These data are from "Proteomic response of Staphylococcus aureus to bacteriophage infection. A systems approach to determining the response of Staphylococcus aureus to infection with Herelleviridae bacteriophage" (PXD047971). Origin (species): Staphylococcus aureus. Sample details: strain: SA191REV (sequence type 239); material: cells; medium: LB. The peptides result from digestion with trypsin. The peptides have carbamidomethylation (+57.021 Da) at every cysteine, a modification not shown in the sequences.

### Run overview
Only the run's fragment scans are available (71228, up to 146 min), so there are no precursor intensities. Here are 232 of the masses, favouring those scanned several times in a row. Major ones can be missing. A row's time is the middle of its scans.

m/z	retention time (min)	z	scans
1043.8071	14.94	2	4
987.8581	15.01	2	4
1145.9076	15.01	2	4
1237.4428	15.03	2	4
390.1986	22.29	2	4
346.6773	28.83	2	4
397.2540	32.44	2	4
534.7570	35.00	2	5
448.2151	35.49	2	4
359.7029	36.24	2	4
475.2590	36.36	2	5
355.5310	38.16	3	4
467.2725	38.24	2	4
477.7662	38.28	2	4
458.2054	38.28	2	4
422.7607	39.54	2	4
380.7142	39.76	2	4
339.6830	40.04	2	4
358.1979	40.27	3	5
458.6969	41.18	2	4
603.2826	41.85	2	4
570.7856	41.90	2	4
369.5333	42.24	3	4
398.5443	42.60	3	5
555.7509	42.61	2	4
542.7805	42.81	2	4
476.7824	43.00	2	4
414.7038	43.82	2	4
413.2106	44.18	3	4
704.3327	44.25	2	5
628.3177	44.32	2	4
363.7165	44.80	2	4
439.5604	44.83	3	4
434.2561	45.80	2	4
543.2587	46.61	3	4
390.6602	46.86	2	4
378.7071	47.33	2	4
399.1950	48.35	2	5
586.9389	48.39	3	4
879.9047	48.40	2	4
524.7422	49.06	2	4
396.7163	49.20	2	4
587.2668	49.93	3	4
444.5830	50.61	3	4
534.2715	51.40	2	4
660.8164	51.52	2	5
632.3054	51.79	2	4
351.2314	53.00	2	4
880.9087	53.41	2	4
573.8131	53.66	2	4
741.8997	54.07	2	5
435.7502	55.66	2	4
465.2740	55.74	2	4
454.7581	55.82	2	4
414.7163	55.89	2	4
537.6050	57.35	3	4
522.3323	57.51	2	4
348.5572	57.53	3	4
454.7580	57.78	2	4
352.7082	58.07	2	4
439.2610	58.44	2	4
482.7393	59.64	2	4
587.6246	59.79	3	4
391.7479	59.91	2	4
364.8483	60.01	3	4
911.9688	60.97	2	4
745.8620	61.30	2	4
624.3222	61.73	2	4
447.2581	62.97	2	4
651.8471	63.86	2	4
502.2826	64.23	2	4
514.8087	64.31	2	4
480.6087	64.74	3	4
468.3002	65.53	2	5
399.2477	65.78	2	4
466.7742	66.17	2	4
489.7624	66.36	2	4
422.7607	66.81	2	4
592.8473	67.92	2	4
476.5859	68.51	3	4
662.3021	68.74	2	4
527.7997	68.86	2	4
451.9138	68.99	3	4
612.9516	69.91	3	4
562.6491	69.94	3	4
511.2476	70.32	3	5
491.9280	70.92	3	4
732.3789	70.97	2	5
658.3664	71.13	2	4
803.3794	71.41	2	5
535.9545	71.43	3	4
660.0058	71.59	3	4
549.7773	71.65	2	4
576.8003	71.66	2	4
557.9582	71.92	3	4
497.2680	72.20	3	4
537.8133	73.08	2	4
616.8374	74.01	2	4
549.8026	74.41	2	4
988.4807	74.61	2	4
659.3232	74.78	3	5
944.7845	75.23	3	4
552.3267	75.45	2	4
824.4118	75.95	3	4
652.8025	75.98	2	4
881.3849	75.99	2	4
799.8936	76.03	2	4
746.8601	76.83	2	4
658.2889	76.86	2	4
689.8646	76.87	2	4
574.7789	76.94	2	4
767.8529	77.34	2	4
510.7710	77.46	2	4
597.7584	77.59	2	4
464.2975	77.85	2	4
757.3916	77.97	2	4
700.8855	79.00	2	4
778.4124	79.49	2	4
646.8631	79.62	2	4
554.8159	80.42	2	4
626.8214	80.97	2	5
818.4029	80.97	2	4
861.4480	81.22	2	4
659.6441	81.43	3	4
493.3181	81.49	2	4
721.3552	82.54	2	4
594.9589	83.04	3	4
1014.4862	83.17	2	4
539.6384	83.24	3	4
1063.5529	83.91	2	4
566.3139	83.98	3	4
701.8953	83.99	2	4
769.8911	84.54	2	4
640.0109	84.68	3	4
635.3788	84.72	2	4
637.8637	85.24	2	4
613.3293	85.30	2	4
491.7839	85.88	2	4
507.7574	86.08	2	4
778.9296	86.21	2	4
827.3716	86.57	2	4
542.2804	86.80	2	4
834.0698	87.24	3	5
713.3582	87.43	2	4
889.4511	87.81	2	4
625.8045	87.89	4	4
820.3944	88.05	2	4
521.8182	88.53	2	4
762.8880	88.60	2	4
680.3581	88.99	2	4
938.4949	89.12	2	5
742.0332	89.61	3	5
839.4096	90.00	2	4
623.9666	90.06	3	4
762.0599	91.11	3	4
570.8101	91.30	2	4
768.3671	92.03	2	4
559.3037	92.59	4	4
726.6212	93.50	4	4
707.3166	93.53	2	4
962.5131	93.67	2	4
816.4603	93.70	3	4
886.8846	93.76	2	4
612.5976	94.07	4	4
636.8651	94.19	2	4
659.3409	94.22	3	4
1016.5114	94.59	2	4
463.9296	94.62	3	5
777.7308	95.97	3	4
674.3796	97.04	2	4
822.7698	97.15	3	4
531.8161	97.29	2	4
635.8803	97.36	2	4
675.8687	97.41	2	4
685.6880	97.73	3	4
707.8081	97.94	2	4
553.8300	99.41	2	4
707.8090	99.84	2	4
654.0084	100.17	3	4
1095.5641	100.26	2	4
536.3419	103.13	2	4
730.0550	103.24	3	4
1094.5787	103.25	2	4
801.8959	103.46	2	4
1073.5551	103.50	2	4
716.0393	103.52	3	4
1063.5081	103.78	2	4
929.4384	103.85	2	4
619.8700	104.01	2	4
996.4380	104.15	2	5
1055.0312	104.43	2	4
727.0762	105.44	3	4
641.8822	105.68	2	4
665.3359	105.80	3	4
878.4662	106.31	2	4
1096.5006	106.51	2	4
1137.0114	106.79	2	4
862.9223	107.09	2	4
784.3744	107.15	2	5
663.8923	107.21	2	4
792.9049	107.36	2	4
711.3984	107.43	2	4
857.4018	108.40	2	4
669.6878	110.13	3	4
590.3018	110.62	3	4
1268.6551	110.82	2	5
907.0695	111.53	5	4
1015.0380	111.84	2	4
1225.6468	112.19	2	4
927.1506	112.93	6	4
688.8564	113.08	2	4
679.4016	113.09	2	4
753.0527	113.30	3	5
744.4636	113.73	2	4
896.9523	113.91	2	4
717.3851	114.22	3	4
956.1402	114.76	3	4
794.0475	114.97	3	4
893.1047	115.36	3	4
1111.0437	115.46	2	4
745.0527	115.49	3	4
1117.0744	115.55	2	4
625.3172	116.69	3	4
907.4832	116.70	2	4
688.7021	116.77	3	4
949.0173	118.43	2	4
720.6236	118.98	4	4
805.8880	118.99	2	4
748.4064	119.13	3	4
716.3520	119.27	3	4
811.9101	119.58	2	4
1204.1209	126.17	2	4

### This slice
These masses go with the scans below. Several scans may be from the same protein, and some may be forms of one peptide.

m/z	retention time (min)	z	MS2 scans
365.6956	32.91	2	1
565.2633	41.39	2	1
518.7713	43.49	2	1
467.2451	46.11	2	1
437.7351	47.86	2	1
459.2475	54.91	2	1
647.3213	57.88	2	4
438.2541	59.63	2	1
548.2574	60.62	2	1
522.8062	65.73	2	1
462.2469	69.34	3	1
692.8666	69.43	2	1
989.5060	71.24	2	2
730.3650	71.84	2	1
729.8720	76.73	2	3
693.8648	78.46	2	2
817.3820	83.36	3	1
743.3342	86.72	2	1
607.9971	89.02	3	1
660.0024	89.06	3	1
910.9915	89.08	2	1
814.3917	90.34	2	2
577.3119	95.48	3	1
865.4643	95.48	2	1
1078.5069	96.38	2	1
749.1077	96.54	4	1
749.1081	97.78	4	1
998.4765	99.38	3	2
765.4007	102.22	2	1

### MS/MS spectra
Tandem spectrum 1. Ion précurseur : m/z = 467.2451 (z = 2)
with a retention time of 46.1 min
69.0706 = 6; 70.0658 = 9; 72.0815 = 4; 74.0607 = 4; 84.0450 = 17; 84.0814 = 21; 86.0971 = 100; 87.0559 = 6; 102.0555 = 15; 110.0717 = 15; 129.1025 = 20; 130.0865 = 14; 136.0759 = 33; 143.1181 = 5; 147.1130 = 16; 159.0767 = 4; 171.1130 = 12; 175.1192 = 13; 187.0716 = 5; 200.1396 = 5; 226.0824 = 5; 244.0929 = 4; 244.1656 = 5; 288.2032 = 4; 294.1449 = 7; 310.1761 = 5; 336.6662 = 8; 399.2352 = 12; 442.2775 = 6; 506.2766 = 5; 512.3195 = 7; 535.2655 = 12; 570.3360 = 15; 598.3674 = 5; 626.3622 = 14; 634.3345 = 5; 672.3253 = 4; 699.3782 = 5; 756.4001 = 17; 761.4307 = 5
Putative peptide: IGEGAAM(+15.99)LR (firm, 99%)
Peaks accounted for: 175.12 y1; 288.20 y2; 506.28 y4; 634.33 y6; 171.11 b2; 442.28 y4-64; 570.34 y6-64; 699.38 y7-64; 756.40 y8-64; 143.12 a2; 226.08 internal GEG-18; 244.09 internal GEG; 84.05 immonium E-18; 86.10 immonium L/I; 102.06 immonium E

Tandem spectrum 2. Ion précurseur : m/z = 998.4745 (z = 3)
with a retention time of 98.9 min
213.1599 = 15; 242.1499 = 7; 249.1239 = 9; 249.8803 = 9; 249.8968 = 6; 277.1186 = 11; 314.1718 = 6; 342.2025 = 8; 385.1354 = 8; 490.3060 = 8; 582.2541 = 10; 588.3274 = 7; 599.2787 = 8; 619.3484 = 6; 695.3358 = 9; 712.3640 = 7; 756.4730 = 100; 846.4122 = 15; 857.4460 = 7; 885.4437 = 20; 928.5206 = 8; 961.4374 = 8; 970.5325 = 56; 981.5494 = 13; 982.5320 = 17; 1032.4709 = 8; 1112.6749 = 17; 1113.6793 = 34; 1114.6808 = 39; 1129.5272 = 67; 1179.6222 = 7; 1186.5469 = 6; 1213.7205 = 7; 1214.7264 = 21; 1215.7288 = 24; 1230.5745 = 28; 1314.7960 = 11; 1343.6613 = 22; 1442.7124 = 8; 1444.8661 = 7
Putative peptide: VLEAMGVDYIDESEVLTPADEEYHLR (good, 90%)
Peaks accounted for: 588.33 y4; 846.41 y6; 961.44 y7; 1032.47 y8; 1129.53 y9; 1230.57 y10; 1343.66 y11; 213.16 b2; 342.20 b3; 314.17 internal LEA

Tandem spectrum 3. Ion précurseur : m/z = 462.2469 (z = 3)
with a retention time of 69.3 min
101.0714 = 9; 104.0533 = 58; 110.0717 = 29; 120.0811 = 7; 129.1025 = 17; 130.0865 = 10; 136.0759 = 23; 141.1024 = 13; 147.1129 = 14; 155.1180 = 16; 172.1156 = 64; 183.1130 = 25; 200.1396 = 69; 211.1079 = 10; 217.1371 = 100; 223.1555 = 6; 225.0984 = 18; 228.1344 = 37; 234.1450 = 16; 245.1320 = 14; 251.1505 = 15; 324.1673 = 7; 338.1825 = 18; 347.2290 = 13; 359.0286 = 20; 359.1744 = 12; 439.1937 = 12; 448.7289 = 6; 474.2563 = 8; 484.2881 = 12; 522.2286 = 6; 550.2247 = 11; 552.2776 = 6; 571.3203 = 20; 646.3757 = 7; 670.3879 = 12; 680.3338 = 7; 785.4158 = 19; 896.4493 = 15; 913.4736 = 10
Putative peptide: MLNIQDVSHLSK (firm, 99%)
Peaks accounted for: 147.11 y1; 234.15 y2; 347.23 y3; 484.29 y4; 571.32 y5; 670.39 y6; 785.42 y7; 913.47 y8; 245.13 b2; 359.17 b3; 129.10 y1-18; 130.09 y1-17; 896.45 y8-17; 448.73 y8-17^2; 217.14 a2; 200.14 internal LN-28; 223.16 internal HL-28; 225.10 internal SH; 228.13 internal LN; 251.15 internal HL; 324.17 internal VSH; 338.18 internal SHL; 439.19 internal DVSH; 101.07 immonium Q; 104.05 immonium M; 110.07 immonium H

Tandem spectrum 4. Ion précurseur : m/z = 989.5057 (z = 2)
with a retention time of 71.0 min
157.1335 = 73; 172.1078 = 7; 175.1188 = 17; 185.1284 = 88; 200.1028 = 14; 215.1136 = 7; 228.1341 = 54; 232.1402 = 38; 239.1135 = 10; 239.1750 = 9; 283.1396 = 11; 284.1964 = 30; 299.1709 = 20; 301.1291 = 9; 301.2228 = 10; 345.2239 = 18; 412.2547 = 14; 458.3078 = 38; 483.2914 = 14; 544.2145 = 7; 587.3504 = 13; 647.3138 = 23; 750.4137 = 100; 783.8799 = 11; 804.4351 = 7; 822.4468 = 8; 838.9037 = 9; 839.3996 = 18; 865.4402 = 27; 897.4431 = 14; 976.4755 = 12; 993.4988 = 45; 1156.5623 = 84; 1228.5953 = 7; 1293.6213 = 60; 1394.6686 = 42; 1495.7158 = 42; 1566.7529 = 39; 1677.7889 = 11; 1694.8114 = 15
Putative peptide: AIVQATTHYQDYELIGR (firm, 99%)
Peaks accounted for: 175.12 y1; 232.14 y2; 345.22 y3; 458.31 y4; 587.35 y5; 750.41 y6; 865.44 y7; 993.50 y8; 1156.56 y9; 1293.62 y10; 647.31 y10^2; 1394.67 y11; 1495.72 y12; 1566.75 y13; 783.88 y13^2; 1694.81 y14; 897.44 y15^2; 185.13 b2; 284.20 b3; 412.25 b4; 483.29 b5; 822.45 b8; 1228.60 b11; 215.11 y2-17; 976.48 y8-17; 1677.79 y14-17; 838.90 y14-18^2; 839.40 y14-17^2; 804.44 b8-18; 157.13 a2; 172.11 internal QA-28; 200.10 internal QA; 228.13 internal VQ; 239.11 internal TH; 299.17 internal VQA; 301.13 internal HY; 544.21 internal HYQD

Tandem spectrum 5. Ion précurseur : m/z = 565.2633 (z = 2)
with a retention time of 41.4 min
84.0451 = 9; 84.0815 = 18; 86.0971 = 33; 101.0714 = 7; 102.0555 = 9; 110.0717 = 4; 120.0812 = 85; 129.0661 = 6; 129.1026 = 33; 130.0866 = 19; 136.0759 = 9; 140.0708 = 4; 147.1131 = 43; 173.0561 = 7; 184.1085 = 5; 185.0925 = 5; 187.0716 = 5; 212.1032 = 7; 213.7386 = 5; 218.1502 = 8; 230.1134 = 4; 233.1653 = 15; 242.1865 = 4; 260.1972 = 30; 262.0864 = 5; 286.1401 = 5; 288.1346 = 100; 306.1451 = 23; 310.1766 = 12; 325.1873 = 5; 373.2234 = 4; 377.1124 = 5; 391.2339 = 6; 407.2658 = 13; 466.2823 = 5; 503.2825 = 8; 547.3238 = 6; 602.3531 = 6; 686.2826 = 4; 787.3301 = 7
Putative peptide: QTITCTDYK (firm, 99%)
Peaks accounted for: 147.11 y1; 310.18 y2; 686.28 y5; 787.33 y6; 230.11 b2; 129.10 y1-18; 130.09 y1-17; 212.10 b2-18; 325.19 b3-18; 101.07 a1; 377.11 internal CTD; 84.05 immonium Q-17; 84.08 immonium K-17; 86.10 immonium L/I; 136.08 immonium Y

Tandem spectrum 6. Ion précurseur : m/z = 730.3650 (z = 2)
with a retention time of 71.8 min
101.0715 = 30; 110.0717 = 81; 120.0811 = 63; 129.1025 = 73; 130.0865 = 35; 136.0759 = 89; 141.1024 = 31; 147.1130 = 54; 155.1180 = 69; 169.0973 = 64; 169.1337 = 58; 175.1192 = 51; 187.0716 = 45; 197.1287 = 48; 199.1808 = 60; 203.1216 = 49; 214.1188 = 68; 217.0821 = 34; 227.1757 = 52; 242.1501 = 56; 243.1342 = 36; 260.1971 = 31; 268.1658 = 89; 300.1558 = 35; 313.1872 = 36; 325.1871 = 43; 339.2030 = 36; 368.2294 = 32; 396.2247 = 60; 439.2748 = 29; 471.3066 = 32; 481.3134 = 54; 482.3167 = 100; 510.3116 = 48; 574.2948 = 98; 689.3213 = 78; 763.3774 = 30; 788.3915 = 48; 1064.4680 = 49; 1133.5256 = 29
Putative peptide: GGVIMDVVN(+0.98)AEQAR (good, 90%)
Peaks accounted for: 175.12 y1; 574.29 y5; 689.32 y6; 788.39 y7; 1133.53 y10; 214.12 b3; 101.07 immonium Q

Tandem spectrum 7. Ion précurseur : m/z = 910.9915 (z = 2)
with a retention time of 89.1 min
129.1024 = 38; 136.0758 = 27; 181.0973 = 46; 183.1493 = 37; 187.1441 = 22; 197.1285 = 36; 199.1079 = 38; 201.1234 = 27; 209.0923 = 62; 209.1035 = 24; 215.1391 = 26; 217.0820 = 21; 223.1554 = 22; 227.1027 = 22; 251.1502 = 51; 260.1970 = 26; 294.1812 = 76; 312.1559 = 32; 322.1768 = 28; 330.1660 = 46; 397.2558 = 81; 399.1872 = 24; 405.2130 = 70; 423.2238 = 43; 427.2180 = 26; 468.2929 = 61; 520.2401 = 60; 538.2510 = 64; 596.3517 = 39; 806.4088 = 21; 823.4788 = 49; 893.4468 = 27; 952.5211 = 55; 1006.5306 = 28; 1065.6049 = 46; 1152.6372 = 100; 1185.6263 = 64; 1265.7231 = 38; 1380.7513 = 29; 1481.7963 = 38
Putative peptide: EPITDLSLENIQAHLK (firm, 99%)
Peaks accounted for: 260.20 y2; 397.26 y3; 468.29 y4; 596.35 y5; 823.48 y7; 952.52 y8; 1065.60 y9; 1152.64 y10; 1265.72 y11; 1380.75 y12; 1481.80 y13; 227.10 b2; 129.10 y1-18; 209.09 b2-18; 322.18 b3-18; 423.22 b4-18; 538.25 b5-18; 199.11 a2; 187.14 internal IT-28; 197.13 internal IT-18; 201.12 internal LS; 209.10 internal AH; 215.14 internal IT; 217.08 internal TD; 223.16 internal HL-28; 251.15 internal HL; 312.16 internal ITD-18; 330.17 internal ITD; 427.22 internal PITD

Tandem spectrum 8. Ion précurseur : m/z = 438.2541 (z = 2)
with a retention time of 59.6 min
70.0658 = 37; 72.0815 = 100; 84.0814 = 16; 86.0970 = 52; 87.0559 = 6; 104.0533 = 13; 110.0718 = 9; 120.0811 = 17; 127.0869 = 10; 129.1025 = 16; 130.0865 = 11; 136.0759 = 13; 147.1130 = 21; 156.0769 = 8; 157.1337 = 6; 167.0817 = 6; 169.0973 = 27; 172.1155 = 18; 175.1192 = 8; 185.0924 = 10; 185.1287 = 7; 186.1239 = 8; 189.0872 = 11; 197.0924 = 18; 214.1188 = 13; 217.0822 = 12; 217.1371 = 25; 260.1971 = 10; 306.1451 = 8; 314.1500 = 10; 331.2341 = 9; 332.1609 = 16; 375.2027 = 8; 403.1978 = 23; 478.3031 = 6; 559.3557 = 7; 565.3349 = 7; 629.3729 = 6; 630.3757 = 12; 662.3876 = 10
Putative peptide: VNPSFALK (firm, 99%)
Peaks accounted for: 147.11 y1; 260.20 y2; 331.23 y3; 478.30 y4; 565.33 y5; 662.39 y6; 214.12 b2; 129.10 y1-18; 130.09 y1-17; 197.09 b2-17; 186.12 a2; 157.13 internal AL-28; 167.08 internal PS-18; 185.09 internal PS; 185.13 internal AL; 306.15 internal SFA; 314.15 internal PSF-18; 332.16 internal PSF; 403.20 internal PSFA; 70.07 immonium P; 72.08 immonium V; 84.08 immonium K-17; 86.10 immonium L/I; 87.06 immonium N; 120.08 immonium F

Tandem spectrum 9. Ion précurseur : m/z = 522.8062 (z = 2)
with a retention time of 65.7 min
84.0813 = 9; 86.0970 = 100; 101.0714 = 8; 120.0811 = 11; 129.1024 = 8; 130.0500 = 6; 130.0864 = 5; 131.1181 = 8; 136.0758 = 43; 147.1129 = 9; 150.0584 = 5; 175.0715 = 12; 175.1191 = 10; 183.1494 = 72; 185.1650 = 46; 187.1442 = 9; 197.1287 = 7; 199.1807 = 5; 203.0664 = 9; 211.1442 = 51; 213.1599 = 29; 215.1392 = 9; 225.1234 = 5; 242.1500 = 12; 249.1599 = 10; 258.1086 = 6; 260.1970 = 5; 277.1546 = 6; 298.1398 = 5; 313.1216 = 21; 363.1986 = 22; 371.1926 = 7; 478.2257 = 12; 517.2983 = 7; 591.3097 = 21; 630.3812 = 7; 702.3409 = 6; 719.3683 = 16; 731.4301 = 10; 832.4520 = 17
Putative peptide: VLLQIDSTR (firm, 99%)
Peaks accounted for: 175.12 y1; 363.20 y3; 478.23 y4; 591.31 y5; 719.37 y6; 832.45 y7; 213.16 b2; 702.34 y6-17; 185.17 a2; 175.07 internal DS-28; 203.07 internal DS; 242.15 internal LQ; 86.10 immonium L/I; 101.07 immonium Q

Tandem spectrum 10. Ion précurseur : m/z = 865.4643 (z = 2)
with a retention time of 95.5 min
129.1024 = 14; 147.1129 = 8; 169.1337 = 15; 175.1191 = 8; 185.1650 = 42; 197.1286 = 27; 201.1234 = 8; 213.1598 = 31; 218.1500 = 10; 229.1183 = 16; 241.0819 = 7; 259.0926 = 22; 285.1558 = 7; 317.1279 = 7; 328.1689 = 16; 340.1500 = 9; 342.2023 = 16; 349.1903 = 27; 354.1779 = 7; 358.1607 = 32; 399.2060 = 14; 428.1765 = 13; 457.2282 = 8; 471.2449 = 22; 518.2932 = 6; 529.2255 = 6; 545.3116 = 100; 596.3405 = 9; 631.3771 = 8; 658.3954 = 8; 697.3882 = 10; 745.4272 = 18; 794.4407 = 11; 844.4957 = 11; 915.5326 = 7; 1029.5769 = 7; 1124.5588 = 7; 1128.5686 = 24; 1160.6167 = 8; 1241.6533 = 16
Putative peptide: IVEEVMNAVSIPVMAK (firm, 99%)
Peaks accounted for: 147.11 y1; 218.15 y2; 349.19 y3; 545.31 y5; 658.40 y6; 745.43 y7; 844.50 y8; 915.53 y9; 1029.58 y10; 1160.62 y11; 213.16 b2; 342.20 b3; 471.24 b4; 129.10 y1-18; 201.12 y2-17; 185.17 a2; 169.13 internal PV-28; 197.13 internal PV; 229.12 internal VE; 241.08 internal EE-18; 259.09 internal EE; 285.16 internal NAV; 317.13 internal MNA; 328.17 internal PVM; 340.15 internal VEE-18; 358.16 internal VEE; 399.21 internal PVMA; 457.23 internal VEEV
Apparently also in the isolation window: DGKPVVTPSQDMVLGNYYLTLER (3+), giving 175.12 y1; 518.29 y4; 596.34 b6; 631.38 y5; 697.39 b7; 794.44 b8; 1124.56 b11; 1128.57 y9; 1241.65 y10

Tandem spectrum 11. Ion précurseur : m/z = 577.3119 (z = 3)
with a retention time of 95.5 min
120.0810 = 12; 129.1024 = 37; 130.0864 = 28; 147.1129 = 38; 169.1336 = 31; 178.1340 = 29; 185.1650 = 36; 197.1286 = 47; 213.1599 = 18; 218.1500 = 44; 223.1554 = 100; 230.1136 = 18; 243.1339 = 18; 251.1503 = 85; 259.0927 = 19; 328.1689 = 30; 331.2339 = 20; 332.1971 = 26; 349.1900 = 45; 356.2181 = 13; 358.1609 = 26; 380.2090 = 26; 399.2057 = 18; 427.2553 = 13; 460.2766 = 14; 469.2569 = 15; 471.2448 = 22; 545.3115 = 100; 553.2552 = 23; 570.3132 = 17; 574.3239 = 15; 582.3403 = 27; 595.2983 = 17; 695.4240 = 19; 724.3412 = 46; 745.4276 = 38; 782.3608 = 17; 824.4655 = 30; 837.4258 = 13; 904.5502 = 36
Same neutral mass as scan 10, in a different charge state and at about the same time. Shared peaks include scan 10's b2, b4, y1, y2, y3, y5 and y7.
Putative peptide: IVEEVMNAVSIPVMAK (firm, 99%)
Peaks accounted for: 147.11 y1; 218.15 y2; 349.19 y3; 545.31 y5; 745.43 y7; 213.16 b2; 471.24 b4; 570.31 b5; 129.10 y1-18; 130.09 y1-17; 185.17 a2; 328.17 internal PVM; 358.16 internal VEE; 399.21 internal PVMA
Apparently also in the isolation window: HLFALLELAK (2+), giving 251.15 b2; 331.23 y3; 460.28 y4; 469.26 b4; 582.34 b5; 695.42 b6; 824.47 b7; 904.55 y8

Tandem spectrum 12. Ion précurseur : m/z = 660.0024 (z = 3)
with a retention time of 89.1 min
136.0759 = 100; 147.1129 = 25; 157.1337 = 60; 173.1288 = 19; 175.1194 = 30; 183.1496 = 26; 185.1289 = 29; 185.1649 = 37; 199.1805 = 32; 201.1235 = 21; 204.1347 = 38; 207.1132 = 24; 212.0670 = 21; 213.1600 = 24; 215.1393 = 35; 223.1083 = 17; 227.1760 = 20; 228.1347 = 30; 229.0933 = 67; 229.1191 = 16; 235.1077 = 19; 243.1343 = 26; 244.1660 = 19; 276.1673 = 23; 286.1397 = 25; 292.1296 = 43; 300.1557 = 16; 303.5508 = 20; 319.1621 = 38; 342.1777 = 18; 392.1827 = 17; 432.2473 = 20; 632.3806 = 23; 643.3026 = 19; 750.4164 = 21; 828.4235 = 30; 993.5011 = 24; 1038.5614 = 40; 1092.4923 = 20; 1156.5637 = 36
Same neutral mass as scan 4, in a different charge state, but 18 min later. Shared peaks include that scan's b2, y1, y6, y8 and y9.
Putative peptide: AIVQATTHYQDYELIGR (good, 90%)
Peaks accounted for: 175.12 y1; 750.42 y6; 993.50 y8; 1156.56 y9; 185.13 b2; 157.13 a2; 136.08 immonium Y

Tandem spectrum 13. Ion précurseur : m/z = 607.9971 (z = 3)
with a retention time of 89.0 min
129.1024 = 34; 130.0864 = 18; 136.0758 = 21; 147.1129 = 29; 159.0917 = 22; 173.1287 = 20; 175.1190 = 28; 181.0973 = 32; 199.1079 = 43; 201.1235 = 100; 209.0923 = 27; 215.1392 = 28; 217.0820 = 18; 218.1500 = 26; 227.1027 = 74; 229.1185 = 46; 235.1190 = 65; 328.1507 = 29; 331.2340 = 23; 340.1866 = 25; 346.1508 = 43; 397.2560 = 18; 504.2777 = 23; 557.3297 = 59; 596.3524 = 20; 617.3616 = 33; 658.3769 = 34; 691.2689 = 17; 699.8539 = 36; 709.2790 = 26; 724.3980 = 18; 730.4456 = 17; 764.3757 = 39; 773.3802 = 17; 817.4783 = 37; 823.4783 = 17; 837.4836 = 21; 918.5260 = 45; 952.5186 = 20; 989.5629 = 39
Putative peptide: EPITDLSLENIQAHLK as its M+1 isotope (good, 90%)
Peaks accounted for: 147.11 y1; 397.26 y3; 596.35 y5; 823.48 y7; 952.52 y8; 227.10 b2; 340.19 b3; 129.10 y1-18; 130.09 y1-17; 209.09 b2-18; 199.11 a2

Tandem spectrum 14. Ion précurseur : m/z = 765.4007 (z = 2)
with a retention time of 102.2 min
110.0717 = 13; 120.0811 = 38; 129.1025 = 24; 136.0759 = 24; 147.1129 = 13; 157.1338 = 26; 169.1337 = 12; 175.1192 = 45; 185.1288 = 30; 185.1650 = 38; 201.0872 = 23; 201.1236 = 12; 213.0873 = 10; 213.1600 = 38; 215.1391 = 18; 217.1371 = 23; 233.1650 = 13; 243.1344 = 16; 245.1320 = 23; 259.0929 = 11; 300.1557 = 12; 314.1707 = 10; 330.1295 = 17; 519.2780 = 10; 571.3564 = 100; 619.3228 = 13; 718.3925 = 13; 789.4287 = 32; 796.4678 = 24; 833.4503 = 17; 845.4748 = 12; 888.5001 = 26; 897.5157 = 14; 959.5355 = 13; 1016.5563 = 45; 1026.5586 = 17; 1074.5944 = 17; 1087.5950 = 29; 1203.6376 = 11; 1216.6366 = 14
Putative peptide: IAEEAGAVAVMALER (firm, 99%)
Peaks accounted for: 175.12 y1; 619.32 y5; 718.39 y6; 789.43 y7; 888.50 y8; 959.54 y9; 1016.56 y10; 1087.60 y11; 1216.64 y12; 185.13 b2; 314.17 b3; 157.13 a2; 330.13 internal AEE

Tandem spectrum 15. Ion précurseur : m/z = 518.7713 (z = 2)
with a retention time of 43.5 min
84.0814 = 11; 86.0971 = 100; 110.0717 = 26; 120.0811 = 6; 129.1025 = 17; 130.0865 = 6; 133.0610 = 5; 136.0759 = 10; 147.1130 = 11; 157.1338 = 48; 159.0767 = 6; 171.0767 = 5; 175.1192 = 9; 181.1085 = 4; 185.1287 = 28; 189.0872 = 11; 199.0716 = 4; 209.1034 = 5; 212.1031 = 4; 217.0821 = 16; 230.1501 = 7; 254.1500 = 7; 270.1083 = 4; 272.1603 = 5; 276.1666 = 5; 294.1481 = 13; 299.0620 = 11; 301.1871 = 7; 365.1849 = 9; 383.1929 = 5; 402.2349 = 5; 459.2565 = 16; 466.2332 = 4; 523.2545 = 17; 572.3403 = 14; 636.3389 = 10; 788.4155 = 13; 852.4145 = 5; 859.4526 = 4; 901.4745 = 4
Putative peptide: LASELGTAM(+15.99)K (firm, 99%)
Peaks accounted for: 147.11 y1; 294.15 y2; 365.18 y3; 466.23 y4; 523.25 y5; 636.34 y6; 383.19 y7^2; 852.41 y8; 185.13 b2; 272.16 b3; 129.10 y1-18; 130.09 y1-17; 230.15 y2-64; 301.19 y3-64; 402.23 y4-64; 459.26 y5-64; 572.34 y6-64; 788.42 y8-64; 859.45 y9-64; 254.15 b3-18; 157.13 a2; 159.08 internal AS; 189.09 internal SE-28; 199.07 internal SE-18; 217.08 internal SE; 84.08 immonium K-17; 86.10 immonium L/I

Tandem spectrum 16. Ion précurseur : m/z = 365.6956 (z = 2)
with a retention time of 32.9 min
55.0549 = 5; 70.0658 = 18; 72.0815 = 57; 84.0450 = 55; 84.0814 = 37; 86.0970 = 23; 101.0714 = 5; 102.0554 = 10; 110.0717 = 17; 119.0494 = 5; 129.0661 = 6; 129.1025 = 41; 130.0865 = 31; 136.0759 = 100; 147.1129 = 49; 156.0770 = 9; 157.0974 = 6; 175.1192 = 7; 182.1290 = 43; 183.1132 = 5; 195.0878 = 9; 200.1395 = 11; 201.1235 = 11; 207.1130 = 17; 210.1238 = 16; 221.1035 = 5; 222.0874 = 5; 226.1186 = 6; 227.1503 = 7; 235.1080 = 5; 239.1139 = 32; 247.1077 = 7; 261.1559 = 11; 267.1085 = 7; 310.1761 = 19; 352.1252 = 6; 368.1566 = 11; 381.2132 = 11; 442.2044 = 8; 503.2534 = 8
Putative peptide: NLGEAAR (good, 85%)
Peaks accounted for: 175.12 y1; 503.25 y5; 210.12 b2-18; 200.14 a2; 84.05 immonium E-18; 86.10 immonium L/I; 102.06 immonium E

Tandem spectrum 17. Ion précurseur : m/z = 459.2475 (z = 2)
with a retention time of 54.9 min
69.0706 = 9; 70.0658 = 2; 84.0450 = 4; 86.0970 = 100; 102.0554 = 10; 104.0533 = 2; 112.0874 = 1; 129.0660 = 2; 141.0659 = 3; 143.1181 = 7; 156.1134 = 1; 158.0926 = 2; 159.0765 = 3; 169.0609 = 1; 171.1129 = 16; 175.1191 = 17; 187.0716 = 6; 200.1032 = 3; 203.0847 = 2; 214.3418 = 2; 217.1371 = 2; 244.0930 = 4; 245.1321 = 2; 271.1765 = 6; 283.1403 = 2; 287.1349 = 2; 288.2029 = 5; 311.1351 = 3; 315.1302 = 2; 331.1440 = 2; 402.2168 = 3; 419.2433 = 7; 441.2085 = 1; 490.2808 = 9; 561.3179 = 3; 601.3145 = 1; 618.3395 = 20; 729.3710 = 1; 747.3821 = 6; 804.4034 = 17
Against scan 1, this peptide measures about 16.00 Da lighter. Shared peaks include that scan's b2, y1 and y2. Moved by the same mass: that scan's y4 to 490.28, y6 to 618.34.
Putative peptide: IGEGAAMLR (firm, 99%)
Peaks accounted for: 175.12 y1; 288.20 y2; 419.24 y3; 490.28 y4; 561.32 y5; 618.34 y6; 747.38 y7; 804.40 y8; 171.11 b2; 158.09 y1-17; 271.18 y2-17; 402.22 y3-17; 601.31 y6-17; 729.37 y7-18; 143.12 a2; 129.07 internal GA; 159.08 internal GE-28; 169.06 internal GE-18; 187.07 internal GE; 200.10 internal GAA; 203.08 internal AM; 217.14 internal ML-28; 244.09 internal GEG; 245.13 internal ML; 315.13 internal GEGA; 331.14 internal GAAM; 84.05 immonium E-18; 86.10 immonium L/I; 102.06 immonium E; 104.05 immonium M; 112.09 immonium R-17

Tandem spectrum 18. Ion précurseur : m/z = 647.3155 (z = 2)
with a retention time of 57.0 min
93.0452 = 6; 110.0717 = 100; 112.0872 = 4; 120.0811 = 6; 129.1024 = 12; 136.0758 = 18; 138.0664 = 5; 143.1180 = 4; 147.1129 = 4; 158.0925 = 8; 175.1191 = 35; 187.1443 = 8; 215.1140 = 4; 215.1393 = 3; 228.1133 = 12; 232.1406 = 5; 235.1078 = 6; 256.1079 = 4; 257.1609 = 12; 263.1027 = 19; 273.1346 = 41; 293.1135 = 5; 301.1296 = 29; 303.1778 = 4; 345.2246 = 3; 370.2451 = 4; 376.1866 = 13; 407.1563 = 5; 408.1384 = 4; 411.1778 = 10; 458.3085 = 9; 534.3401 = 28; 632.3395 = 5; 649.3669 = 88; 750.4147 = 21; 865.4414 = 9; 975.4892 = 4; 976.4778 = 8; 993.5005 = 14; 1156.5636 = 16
Against scan 12, the neutral mass is about 684.37 Da lighter. Recurring here: scan 12's y1, y6, y8 and y9.
Putative peptide: HYQDYELIGR (firm, 99%)
Peaks accounted for: 175.12 y1; 232.14 y2; 345.22 y3; 458.31 y4; 750.41 y6; 865.44 y7; 993.50 y8; 1156.56 y9; 301.13 b2; 158.09 y1-17; 215.11 y2-17; 975.49 y8-18; 976.48 y8-17; 411.18 b3-18; 273.13 a2; 293.11 internal YE; 407.16 internal YQD; 408.14 internal DYE; 110.07 immonium H; 112.09 immonium R-17; 136.08 immonium Y

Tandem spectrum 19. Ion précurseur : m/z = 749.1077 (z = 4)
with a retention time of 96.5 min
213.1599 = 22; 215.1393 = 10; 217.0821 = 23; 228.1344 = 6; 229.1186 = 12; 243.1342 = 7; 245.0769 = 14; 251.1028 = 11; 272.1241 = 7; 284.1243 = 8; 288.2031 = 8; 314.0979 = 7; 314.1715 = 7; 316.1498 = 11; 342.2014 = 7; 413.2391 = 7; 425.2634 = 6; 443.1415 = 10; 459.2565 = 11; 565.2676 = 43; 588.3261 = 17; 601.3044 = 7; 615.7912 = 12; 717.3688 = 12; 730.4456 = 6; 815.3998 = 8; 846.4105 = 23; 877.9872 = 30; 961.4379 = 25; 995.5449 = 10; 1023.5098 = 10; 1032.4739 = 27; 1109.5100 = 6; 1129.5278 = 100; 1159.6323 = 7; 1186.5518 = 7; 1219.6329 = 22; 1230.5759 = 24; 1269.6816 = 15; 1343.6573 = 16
Same neutral mass as scan 2, in a different charge state, but 2 min earlier. The peaks in common include scan 2's b3, y4, y6, y7, y8, y9, y10 and y11.
Putative peptide: VLEAMGVDYIDESEVLTPADEEYHLR (firm, 99%)
Peaks accounted for: 288.20 y2; 425.26 y3; 588.33 y4; 717.37 y5; 846.41 y6; 961.44 y7; 1032.47 y8; 1129.53 y9; 565.27 y9^2; 1230.58 y10; 615.79 y10^2; 1343.66 y11; 213.16 b2; 342.20 b3; 413.24 b4; 601.30 b6; 815.40 b8; 215.14 internal LT; 217.08 internal ES; 229.12 internal ID; 243.13 internal LE; 245.08 internal DE; 272.12 internal GVD; 284.12 internal PAD; 314.17 internal LEA; 316.15 internal SEV

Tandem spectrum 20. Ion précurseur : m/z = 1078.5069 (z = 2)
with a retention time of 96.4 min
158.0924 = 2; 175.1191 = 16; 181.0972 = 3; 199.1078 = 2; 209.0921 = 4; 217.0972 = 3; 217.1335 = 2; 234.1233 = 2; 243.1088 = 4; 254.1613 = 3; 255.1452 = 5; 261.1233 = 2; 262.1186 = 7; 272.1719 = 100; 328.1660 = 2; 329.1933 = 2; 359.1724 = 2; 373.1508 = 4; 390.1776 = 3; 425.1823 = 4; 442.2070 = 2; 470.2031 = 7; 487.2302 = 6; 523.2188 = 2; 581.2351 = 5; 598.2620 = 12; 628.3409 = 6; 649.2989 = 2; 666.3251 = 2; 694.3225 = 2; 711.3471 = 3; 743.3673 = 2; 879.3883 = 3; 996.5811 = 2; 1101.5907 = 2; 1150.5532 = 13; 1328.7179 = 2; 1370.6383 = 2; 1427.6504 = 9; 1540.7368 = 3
Putative peptide: EPFNQLGGYPYFDQIDPR (good, 90%)
Peaks accounted for: 175.12 y1; 272.17 y2; 628.34 y5; 743.37 y6; 1150.55 y9; 1370.64 y11; 1427.65 y12; 1540.74 y13; 158.09 y1-17; 254.16 y2-18; 255.15 y2-17; 209.09 b2-18; 470.20 b4-18; 598.26 b5-18; 711.35 b6-18; 199.11 a2; 234.12 internal FN-28; 243.11 internal NQ; 261.12 internal YP; 262.12 internal FN; 359.17 internal PFN; 390.18 internal FNQ; 487.23 internal PFNQ; 523.22 internal PYFD

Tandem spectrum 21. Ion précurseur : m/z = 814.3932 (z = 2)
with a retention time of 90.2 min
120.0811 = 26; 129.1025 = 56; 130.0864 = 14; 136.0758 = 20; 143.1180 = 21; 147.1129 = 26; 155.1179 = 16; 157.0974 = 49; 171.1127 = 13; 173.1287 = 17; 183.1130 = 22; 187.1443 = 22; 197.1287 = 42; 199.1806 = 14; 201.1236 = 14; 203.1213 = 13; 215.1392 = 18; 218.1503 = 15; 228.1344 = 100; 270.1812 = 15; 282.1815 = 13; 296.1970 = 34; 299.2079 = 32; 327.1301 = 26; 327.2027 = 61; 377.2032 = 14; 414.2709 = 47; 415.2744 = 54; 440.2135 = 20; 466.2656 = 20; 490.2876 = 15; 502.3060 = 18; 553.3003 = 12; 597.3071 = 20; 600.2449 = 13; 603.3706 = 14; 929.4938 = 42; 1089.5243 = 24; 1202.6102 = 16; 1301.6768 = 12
Putative peptide: LTVMNDDEIMTFAK (good, 90%)
Peaks accounted for: 147.11 y1; 218.15 y2; 466.27 y4; 597.31 y5; 215.14 b2; 129.10 y1-18; 130.09 y1-17; 201.12 y2-17; 197.13 b2-18; 296.20 b3-18; 187.14 a2; 120.08 immonium F
Apparently also in the isolation window: GVAVVICPNDLLTEK (2+), giving 157.10 b2; 228.13 b3; 327.20 b4; 377.20 y3; 490.29 y4; 603.37 y5; 929.49 y8; 1089.52 y9; 1202.61 y10; 1301.68 y11

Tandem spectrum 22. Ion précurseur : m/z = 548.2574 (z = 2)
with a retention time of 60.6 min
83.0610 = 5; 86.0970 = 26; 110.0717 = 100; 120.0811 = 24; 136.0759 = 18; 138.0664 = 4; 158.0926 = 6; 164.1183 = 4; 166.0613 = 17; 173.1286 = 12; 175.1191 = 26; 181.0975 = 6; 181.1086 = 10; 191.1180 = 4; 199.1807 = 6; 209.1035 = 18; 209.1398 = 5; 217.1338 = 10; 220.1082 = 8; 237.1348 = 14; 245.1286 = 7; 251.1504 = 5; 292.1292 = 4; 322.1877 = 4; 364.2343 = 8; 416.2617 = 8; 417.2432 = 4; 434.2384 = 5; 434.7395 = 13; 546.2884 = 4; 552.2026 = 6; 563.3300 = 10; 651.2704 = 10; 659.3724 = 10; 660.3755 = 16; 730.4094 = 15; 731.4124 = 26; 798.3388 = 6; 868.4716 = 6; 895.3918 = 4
Putative peptide: TVPFVCGCR (good, 95%)
Peaks accounted for: 175.12 y1; 552.20 y4; 651.27 y5; 798.34 y6; 895.39 y7; 158.09 y1-17; 173.13 a2; 120.08 immonium F

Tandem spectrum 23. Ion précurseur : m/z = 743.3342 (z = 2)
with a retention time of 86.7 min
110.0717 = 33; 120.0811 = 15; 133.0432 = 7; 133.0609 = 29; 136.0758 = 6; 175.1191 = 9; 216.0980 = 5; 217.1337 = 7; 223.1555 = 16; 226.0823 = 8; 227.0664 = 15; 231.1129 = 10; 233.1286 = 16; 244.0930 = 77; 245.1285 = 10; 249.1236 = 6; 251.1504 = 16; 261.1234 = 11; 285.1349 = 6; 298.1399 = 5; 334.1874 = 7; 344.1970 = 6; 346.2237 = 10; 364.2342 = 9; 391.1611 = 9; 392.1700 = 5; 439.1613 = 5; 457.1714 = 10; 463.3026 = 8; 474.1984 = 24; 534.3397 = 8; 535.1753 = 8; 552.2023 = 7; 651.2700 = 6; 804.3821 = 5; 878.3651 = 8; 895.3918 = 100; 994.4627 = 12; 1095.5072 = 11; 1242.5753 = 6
Compared with scan 22, the neutral mass is about 390.15 Da heavier. The peaks in common include that scan's y1, y4, y5 and y7.
Putative peptide: DQFTVPFVCGCR (firm, 99%)
Peaks accounted for: 175.12 y1; 392.17 y3; 552.20 y4; 651.27 y5; 895.39 y7; 994.46 y8; 1095.51 y9; 1242.58 y10; 244.09 b2; 391.16 b3; 535.18 y4-17; 878.37 y7-17; 226.08 b2-18; 227.07 b2-17; 474.20 b4-18; 216.10 a2; 217.13 internal PF-28; 231.11 internal FT-18; 245.13 internal PF; 249.12 internal FT; 344.20 internal VPF; 120.08 immonium F; 133.04 immonium C(cam)

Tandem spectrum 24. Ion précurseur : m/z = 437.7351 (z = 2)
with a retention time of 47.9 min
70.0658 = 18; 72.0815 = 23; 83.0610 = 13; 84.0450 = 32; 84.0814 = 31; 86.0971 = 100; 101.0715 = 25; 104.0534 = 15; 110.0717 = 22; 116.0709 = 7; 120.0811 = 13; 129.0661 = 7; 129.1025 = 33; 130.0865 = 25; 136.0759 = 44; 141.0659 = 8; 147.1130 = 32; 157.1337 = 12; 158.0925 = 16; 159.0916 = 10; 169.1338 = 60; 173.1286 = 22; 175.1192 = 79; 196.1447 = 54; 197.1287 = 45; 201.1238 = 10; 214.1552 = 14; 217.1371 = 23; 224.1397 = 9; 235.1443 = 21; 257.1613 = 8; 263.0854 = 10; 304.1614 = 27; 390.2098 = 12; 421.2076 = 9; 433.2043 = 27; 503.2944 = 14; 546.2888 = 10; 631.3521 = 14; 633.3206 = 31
Putative peptide: QLSLEER (firm, 98%)
Peaks accounted for: 175.12 y1; 304.16 y2; 433.20 y3; 546.29 y4; 633.32 y5; 158.09 y1-17; 224.14 b2-18; 101.07 a1; 214.16 a2; 84.05 immonium E-18; 86.10 immonium L/I

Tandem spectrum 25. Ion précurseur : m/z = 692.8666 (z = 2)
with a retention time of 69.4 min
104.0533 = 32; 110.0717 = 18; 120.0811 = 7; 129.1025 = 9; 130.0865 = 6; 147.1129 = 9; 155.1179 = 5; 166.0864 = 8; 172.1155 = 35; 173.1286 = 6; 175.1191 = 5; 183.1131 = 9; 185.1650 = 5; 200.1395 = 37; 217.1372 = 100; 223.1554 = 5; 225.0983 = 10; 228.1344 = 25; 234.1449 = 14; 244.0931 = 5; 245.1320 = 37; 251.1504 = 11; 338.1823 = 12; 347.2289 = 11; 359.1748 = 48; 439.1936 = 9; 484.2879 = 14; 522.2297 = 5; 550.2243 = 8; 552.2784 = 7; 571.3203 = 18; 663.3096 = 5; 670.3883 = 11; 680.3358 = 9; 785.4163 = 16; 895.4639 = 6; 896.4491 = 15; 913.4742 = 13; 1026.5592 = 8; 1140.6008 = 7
Same neutral mass as scan 3, in a different charge state and at about the same time. The peaks in common include scan 3's y1, y2, y3, y4, y5, y6, y7 and y8.
Putative peptide: MLNIQDVSHLSK (firm, 99%)
Peaks accounted for: 147.11 y1; 234.14 y2; 347.23 y3; 484.29 y4; 571.32 y5; 670.39 y6; 785.42 y7; 913.47 y8; 1026.56 y9; 1140.60 y10; 245.13 b2; 359.17 b3; 129.10 y1-18; 130.09 y1-17; 895.46 y8-18; 896.45 y8-17; 217.14 a2; 200.14 internal LN-28; 223.16 internal HL-28; 225.10 internal SH; 228.13 internal LN; 244.09 internal QD; 251.15 internal HL; 338.18 internal SHL; 439.19 internal DVSH; 104.05 immonium M; 110.07 immonium H

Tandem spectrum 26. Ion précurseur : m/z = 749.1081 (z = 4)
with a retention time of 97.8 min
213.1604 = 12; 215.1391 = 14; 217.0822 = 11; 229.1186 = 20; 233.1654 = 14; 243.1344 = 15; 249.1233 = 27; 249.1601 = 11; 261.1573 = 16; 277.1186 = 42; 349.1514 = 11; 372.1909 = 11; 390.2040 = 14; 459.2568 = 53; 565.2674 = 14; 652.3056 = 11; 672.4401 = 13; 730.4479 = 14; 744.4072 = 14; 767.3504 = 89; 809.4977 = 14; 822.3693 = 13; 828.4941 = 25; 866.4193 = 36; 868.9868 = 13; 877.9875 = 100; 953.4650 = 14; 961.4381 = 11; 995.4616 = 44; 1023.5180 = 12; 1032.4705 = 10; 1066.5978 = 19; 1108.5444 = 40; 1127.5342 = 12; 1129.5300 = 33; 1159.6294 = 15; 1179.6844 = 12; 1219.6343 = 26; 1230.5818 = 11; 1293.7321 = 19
Same precursor as scan 19. Recurring here: scan 19's b2, y7, y8, y9, y9^2 and y10.
Putative peptide: VLEAMGVDYIDESEVLTPADEEYHLR (tentative, 60%)
Peaks accounted for: 961.44 y7; 1032.47 y8; 1129.53 y9; 565.27 y9^2; 1230.58 y10; 213.16 b2

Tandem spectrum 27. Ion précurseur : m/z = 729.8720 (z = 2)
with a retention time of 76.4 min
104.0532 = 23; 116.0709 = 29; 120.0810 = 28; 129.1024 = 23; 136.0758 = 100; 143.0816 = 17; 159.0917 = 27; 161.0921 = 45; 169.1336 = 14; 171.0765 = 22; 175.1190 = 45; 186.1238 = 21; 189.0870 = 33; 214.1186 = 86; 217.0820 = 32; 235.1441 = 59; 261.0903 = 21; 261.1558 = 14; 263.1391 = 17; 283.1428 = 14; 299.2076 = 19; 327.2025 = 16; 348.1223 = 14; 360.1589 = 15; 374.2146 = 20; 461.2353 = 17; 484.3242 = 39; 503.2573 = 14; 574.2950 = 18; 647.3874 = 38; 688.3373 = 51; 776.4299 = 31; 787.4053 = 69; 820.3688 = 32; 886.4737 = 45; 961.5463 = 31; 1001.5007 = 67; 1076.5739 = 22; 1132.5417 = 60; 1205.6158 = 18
Compared with scan 6, this peptide measures about 0.99 Da lighter. The peaks in common include that scan's b3, y1 and y5. Moved by the same mass: scan 6's y6 to 688.34, y7 to 787.41, y10 to 1132.54.
Putative peptide: GGVIMDVVNAEQAR (firm, 99%)
Peaks accounted for: 175.12 y1; 374.21 y3; 503.26 y4; 574.30 y5; 688.34 y6; 787.41 y7; 886.47 y8; 1001.50 y9; 1132.54 y10; 214.12 b3; 327.20 b4; 186.12 a3; 299.21 a4; 360.16 internal IMD; 104.05 immonium M
Apparently also in the isolation window: TSSEMMEWEDGKEYPVIR (3+), giving 189.09 b2; 484.32 y4; 647.39 y5; 776.43 y6; 961.55 y8; 1076.57 y9; 1205.62 y10

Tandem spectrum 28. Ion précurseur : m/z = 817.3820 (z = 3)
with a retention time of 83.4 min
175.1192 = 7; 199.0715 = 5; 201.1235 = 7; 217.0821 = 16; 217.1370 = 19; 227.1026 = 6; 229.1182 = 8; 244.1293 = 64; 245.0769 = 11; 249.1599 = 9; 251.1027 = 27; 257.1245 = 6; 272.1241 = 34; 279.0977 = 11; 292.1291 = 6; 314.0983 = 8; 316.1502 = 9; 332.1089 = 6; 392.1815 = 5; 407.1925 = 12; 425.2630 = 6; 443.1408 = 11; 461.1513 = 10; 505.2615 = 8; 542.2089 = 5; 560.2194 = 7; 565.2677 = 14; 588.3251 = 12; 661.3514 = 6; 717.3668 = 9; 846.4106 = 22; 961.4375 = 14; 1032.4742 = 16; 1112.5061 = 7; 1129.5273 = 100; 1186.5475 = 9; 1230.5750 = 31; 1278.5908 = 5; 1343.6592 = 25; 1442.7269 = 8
Against scan 2, the neutral mass is about 543.28 Da lighter. Recurring here: that scan's y4, y6, y7, y8, y9, y10 and y11.
Putative peptide: GVDYIDESEVLTPADEEYHLR (firm, 99%)
Peaks accounted for: 175.12 y1; 425.26 y3; 588.33 y4; 717.37 y5; 846.41 y6; 961.44 y7; 1032.47 y8; 1129.53 y9; 565.27 y9^2; 1230.58 y10; 1343.66 y11; 1442.73 y12; 272.12 b3; 1112.51 y9-17; 244.13 a3; 199.07 internal ES-18; 201.12 internal ID-28; 217.08 internal ES; 229.12 internal ID; 245.08 internal DE; 251.10 internal DY-28; 279.10 internal DY; 314.10 internal DES-18; 316.15 internal SEV; 332.11 internal DES; 392.18 internal DYI; 461.15 internal DESE; 542.21 internal PADEE

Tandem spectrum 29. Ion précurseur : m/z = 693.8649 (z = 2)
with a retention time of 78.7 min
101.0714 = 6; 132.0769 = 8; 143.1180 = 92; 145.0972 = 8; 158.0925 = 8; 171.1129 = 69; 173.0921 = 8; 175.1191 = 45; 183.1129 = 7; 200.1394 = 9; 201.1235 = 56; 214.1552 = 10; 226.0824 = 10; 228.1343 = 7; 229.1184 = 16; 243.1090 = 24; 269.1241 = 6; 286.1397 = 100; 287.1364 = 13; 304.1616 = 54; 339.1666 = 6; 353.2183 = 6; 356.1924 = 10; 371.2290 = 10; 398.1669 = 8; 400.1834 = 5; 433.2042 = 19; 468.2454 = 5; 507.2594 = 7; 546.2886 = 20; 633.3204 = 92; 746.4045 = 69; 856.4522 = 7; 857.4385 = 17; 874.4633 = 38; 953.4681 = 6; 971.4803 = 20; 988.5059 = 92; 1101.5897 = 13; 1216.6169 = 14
Compared with scan 24, the neutral mass is about 512.26 Da heavier. The peaks in common include scan 24's y1, y2, y3, y4 and y5.
Putative peptide: GLDINQLSLEER (good, 90%); alternatively GLDINQISLEER (speculative, 10%)
Fragments explained for the leading candidate: 175.12 y1; 304.16 y2; 433.20 y3; 546.29 y4; 633.32 y5; 746.40 y6; 874.46 y7; 988.51 y8; 1101.59 y9; 1216.62 y10; 171.11 b2; 286.14 b3; 158.09 y1-17; 287.14 y2-17; 856.45 y7-18; 857.44 y7-17; 971.48 y8-17; 143.12 a2; 183.11 internal LS-18; 200.14 internal IN-28; 201.12 internal LS; 228.13 internal IN; 229.12 internal LD; 243.11 internal NQ; 356.19 internal INQ; 101.07 immonium Q

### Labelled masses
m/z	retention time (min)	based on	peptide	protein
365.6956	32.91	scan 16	NLGEAAR	pdxS
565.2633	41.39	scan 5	QTITCTDYK	DUF1963 domain-containing protein (A0A6B5TTL6)
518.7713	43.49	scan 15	LASELGTAM(+15.99)K	pdxS
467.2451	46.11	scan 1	IGEGAAM(+15.99)LR	pdxS
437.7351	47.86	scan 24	QLSLEER	pdxS
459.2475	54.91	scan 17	IGEGAAMLR	pdxS
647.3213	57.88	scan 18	HYQDYELIGR	pdxS
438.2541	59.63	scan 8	VNPSFALK	DUF1963 domain-containing protein (A0A6B5TTL6)
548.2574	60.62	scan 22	TVPFVCGCR	pdxS
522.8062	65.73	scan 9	VLLQIDSTR	DUF1963 domain-containing protein (A0A6B5TTL6)
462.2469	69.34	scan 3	MLNIQDVSHLSK	DUF1963 domain-containing protein (A0A6B5TTL6)
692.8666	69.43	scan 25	MLNIQDVSHLSK	DUF1963 domain-containing protein (A0A6B5TTL6)
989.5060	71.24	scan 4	AIVQATTHYQDYELIGR	pdxS
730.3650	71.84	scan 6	GGVIMDVVN(+0.98)AEQAR	pdxS
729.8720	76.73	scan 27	GGVIMDVVNAEQAR	pdxS
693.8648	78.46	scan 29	GLDINQLSLEER	pdxS
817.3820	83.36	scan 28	GVDYIDESEVLTPADEEYHLR	pdxS
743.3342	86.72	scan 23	DQFTVPFVCGCR	pdxS
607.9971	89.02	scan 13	EPITDLSLENIQAHLK as its M+1 isotope	DUF1963 domain-containing protein (A0A6B5TTL6)
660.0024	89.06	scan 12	AIVQATTHYQDYELIGR	pdxS
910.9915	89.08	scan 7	EPITDLSLENIQAHLK	DUF1963 domain-containing protein (A0A6B5TTL6)
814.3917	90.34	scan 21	LTVMNDDEIMTFAK	pdxS
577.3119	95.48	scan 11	IVEEVMNAVSIPVMAK	pdxS
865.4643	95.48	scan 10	IVEEVMNAVSIPVMAK	pdxS
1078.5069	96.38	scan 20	EPFNQLGGYPYFDQIDPR	DUF1963 domain-containing protein (A0A6B5TTL6)
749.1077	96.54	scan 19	VLEAMGVDYIDESEVLTPADEEYHLR	pdxS
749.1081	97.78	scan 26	VLEAMGVDYIDESEVLTPADEEYHLR (uncertain)	pdxS, if the peptide is right
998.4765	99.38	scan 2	VLEAMGVDYIDESEVLTPADEEYHLR	pdxS
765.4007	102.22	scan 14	IAEEAGAVAVMALER	pdxS

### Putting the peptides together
- Scans 1, 2, 4, 6, 10, 11, 12, 14, 15, 16, 17, 18, 19, 21, 22, 23, 24, 27, 28 and 29: 15 peptides of Pyridoxal 5'-phosphate synthase subunit PdxS (pdxS, P60797). These scans cover residues 20-48, 67-82, 93-118, 120-138, 140-148, 175-188 and 251-289 of its 295 residues. Scan 26 may belong here too.
- Scans 3, 5, 7, 8, 9, 13, 20 and 25: 6 peptides of DUF1963 domain-containing protein (G0004_03160, A0A6B5TTL6). These scans cover residues 1-12, 130-145, 169-177, 189-196, 217-234 and 246-254 of its 292 residues.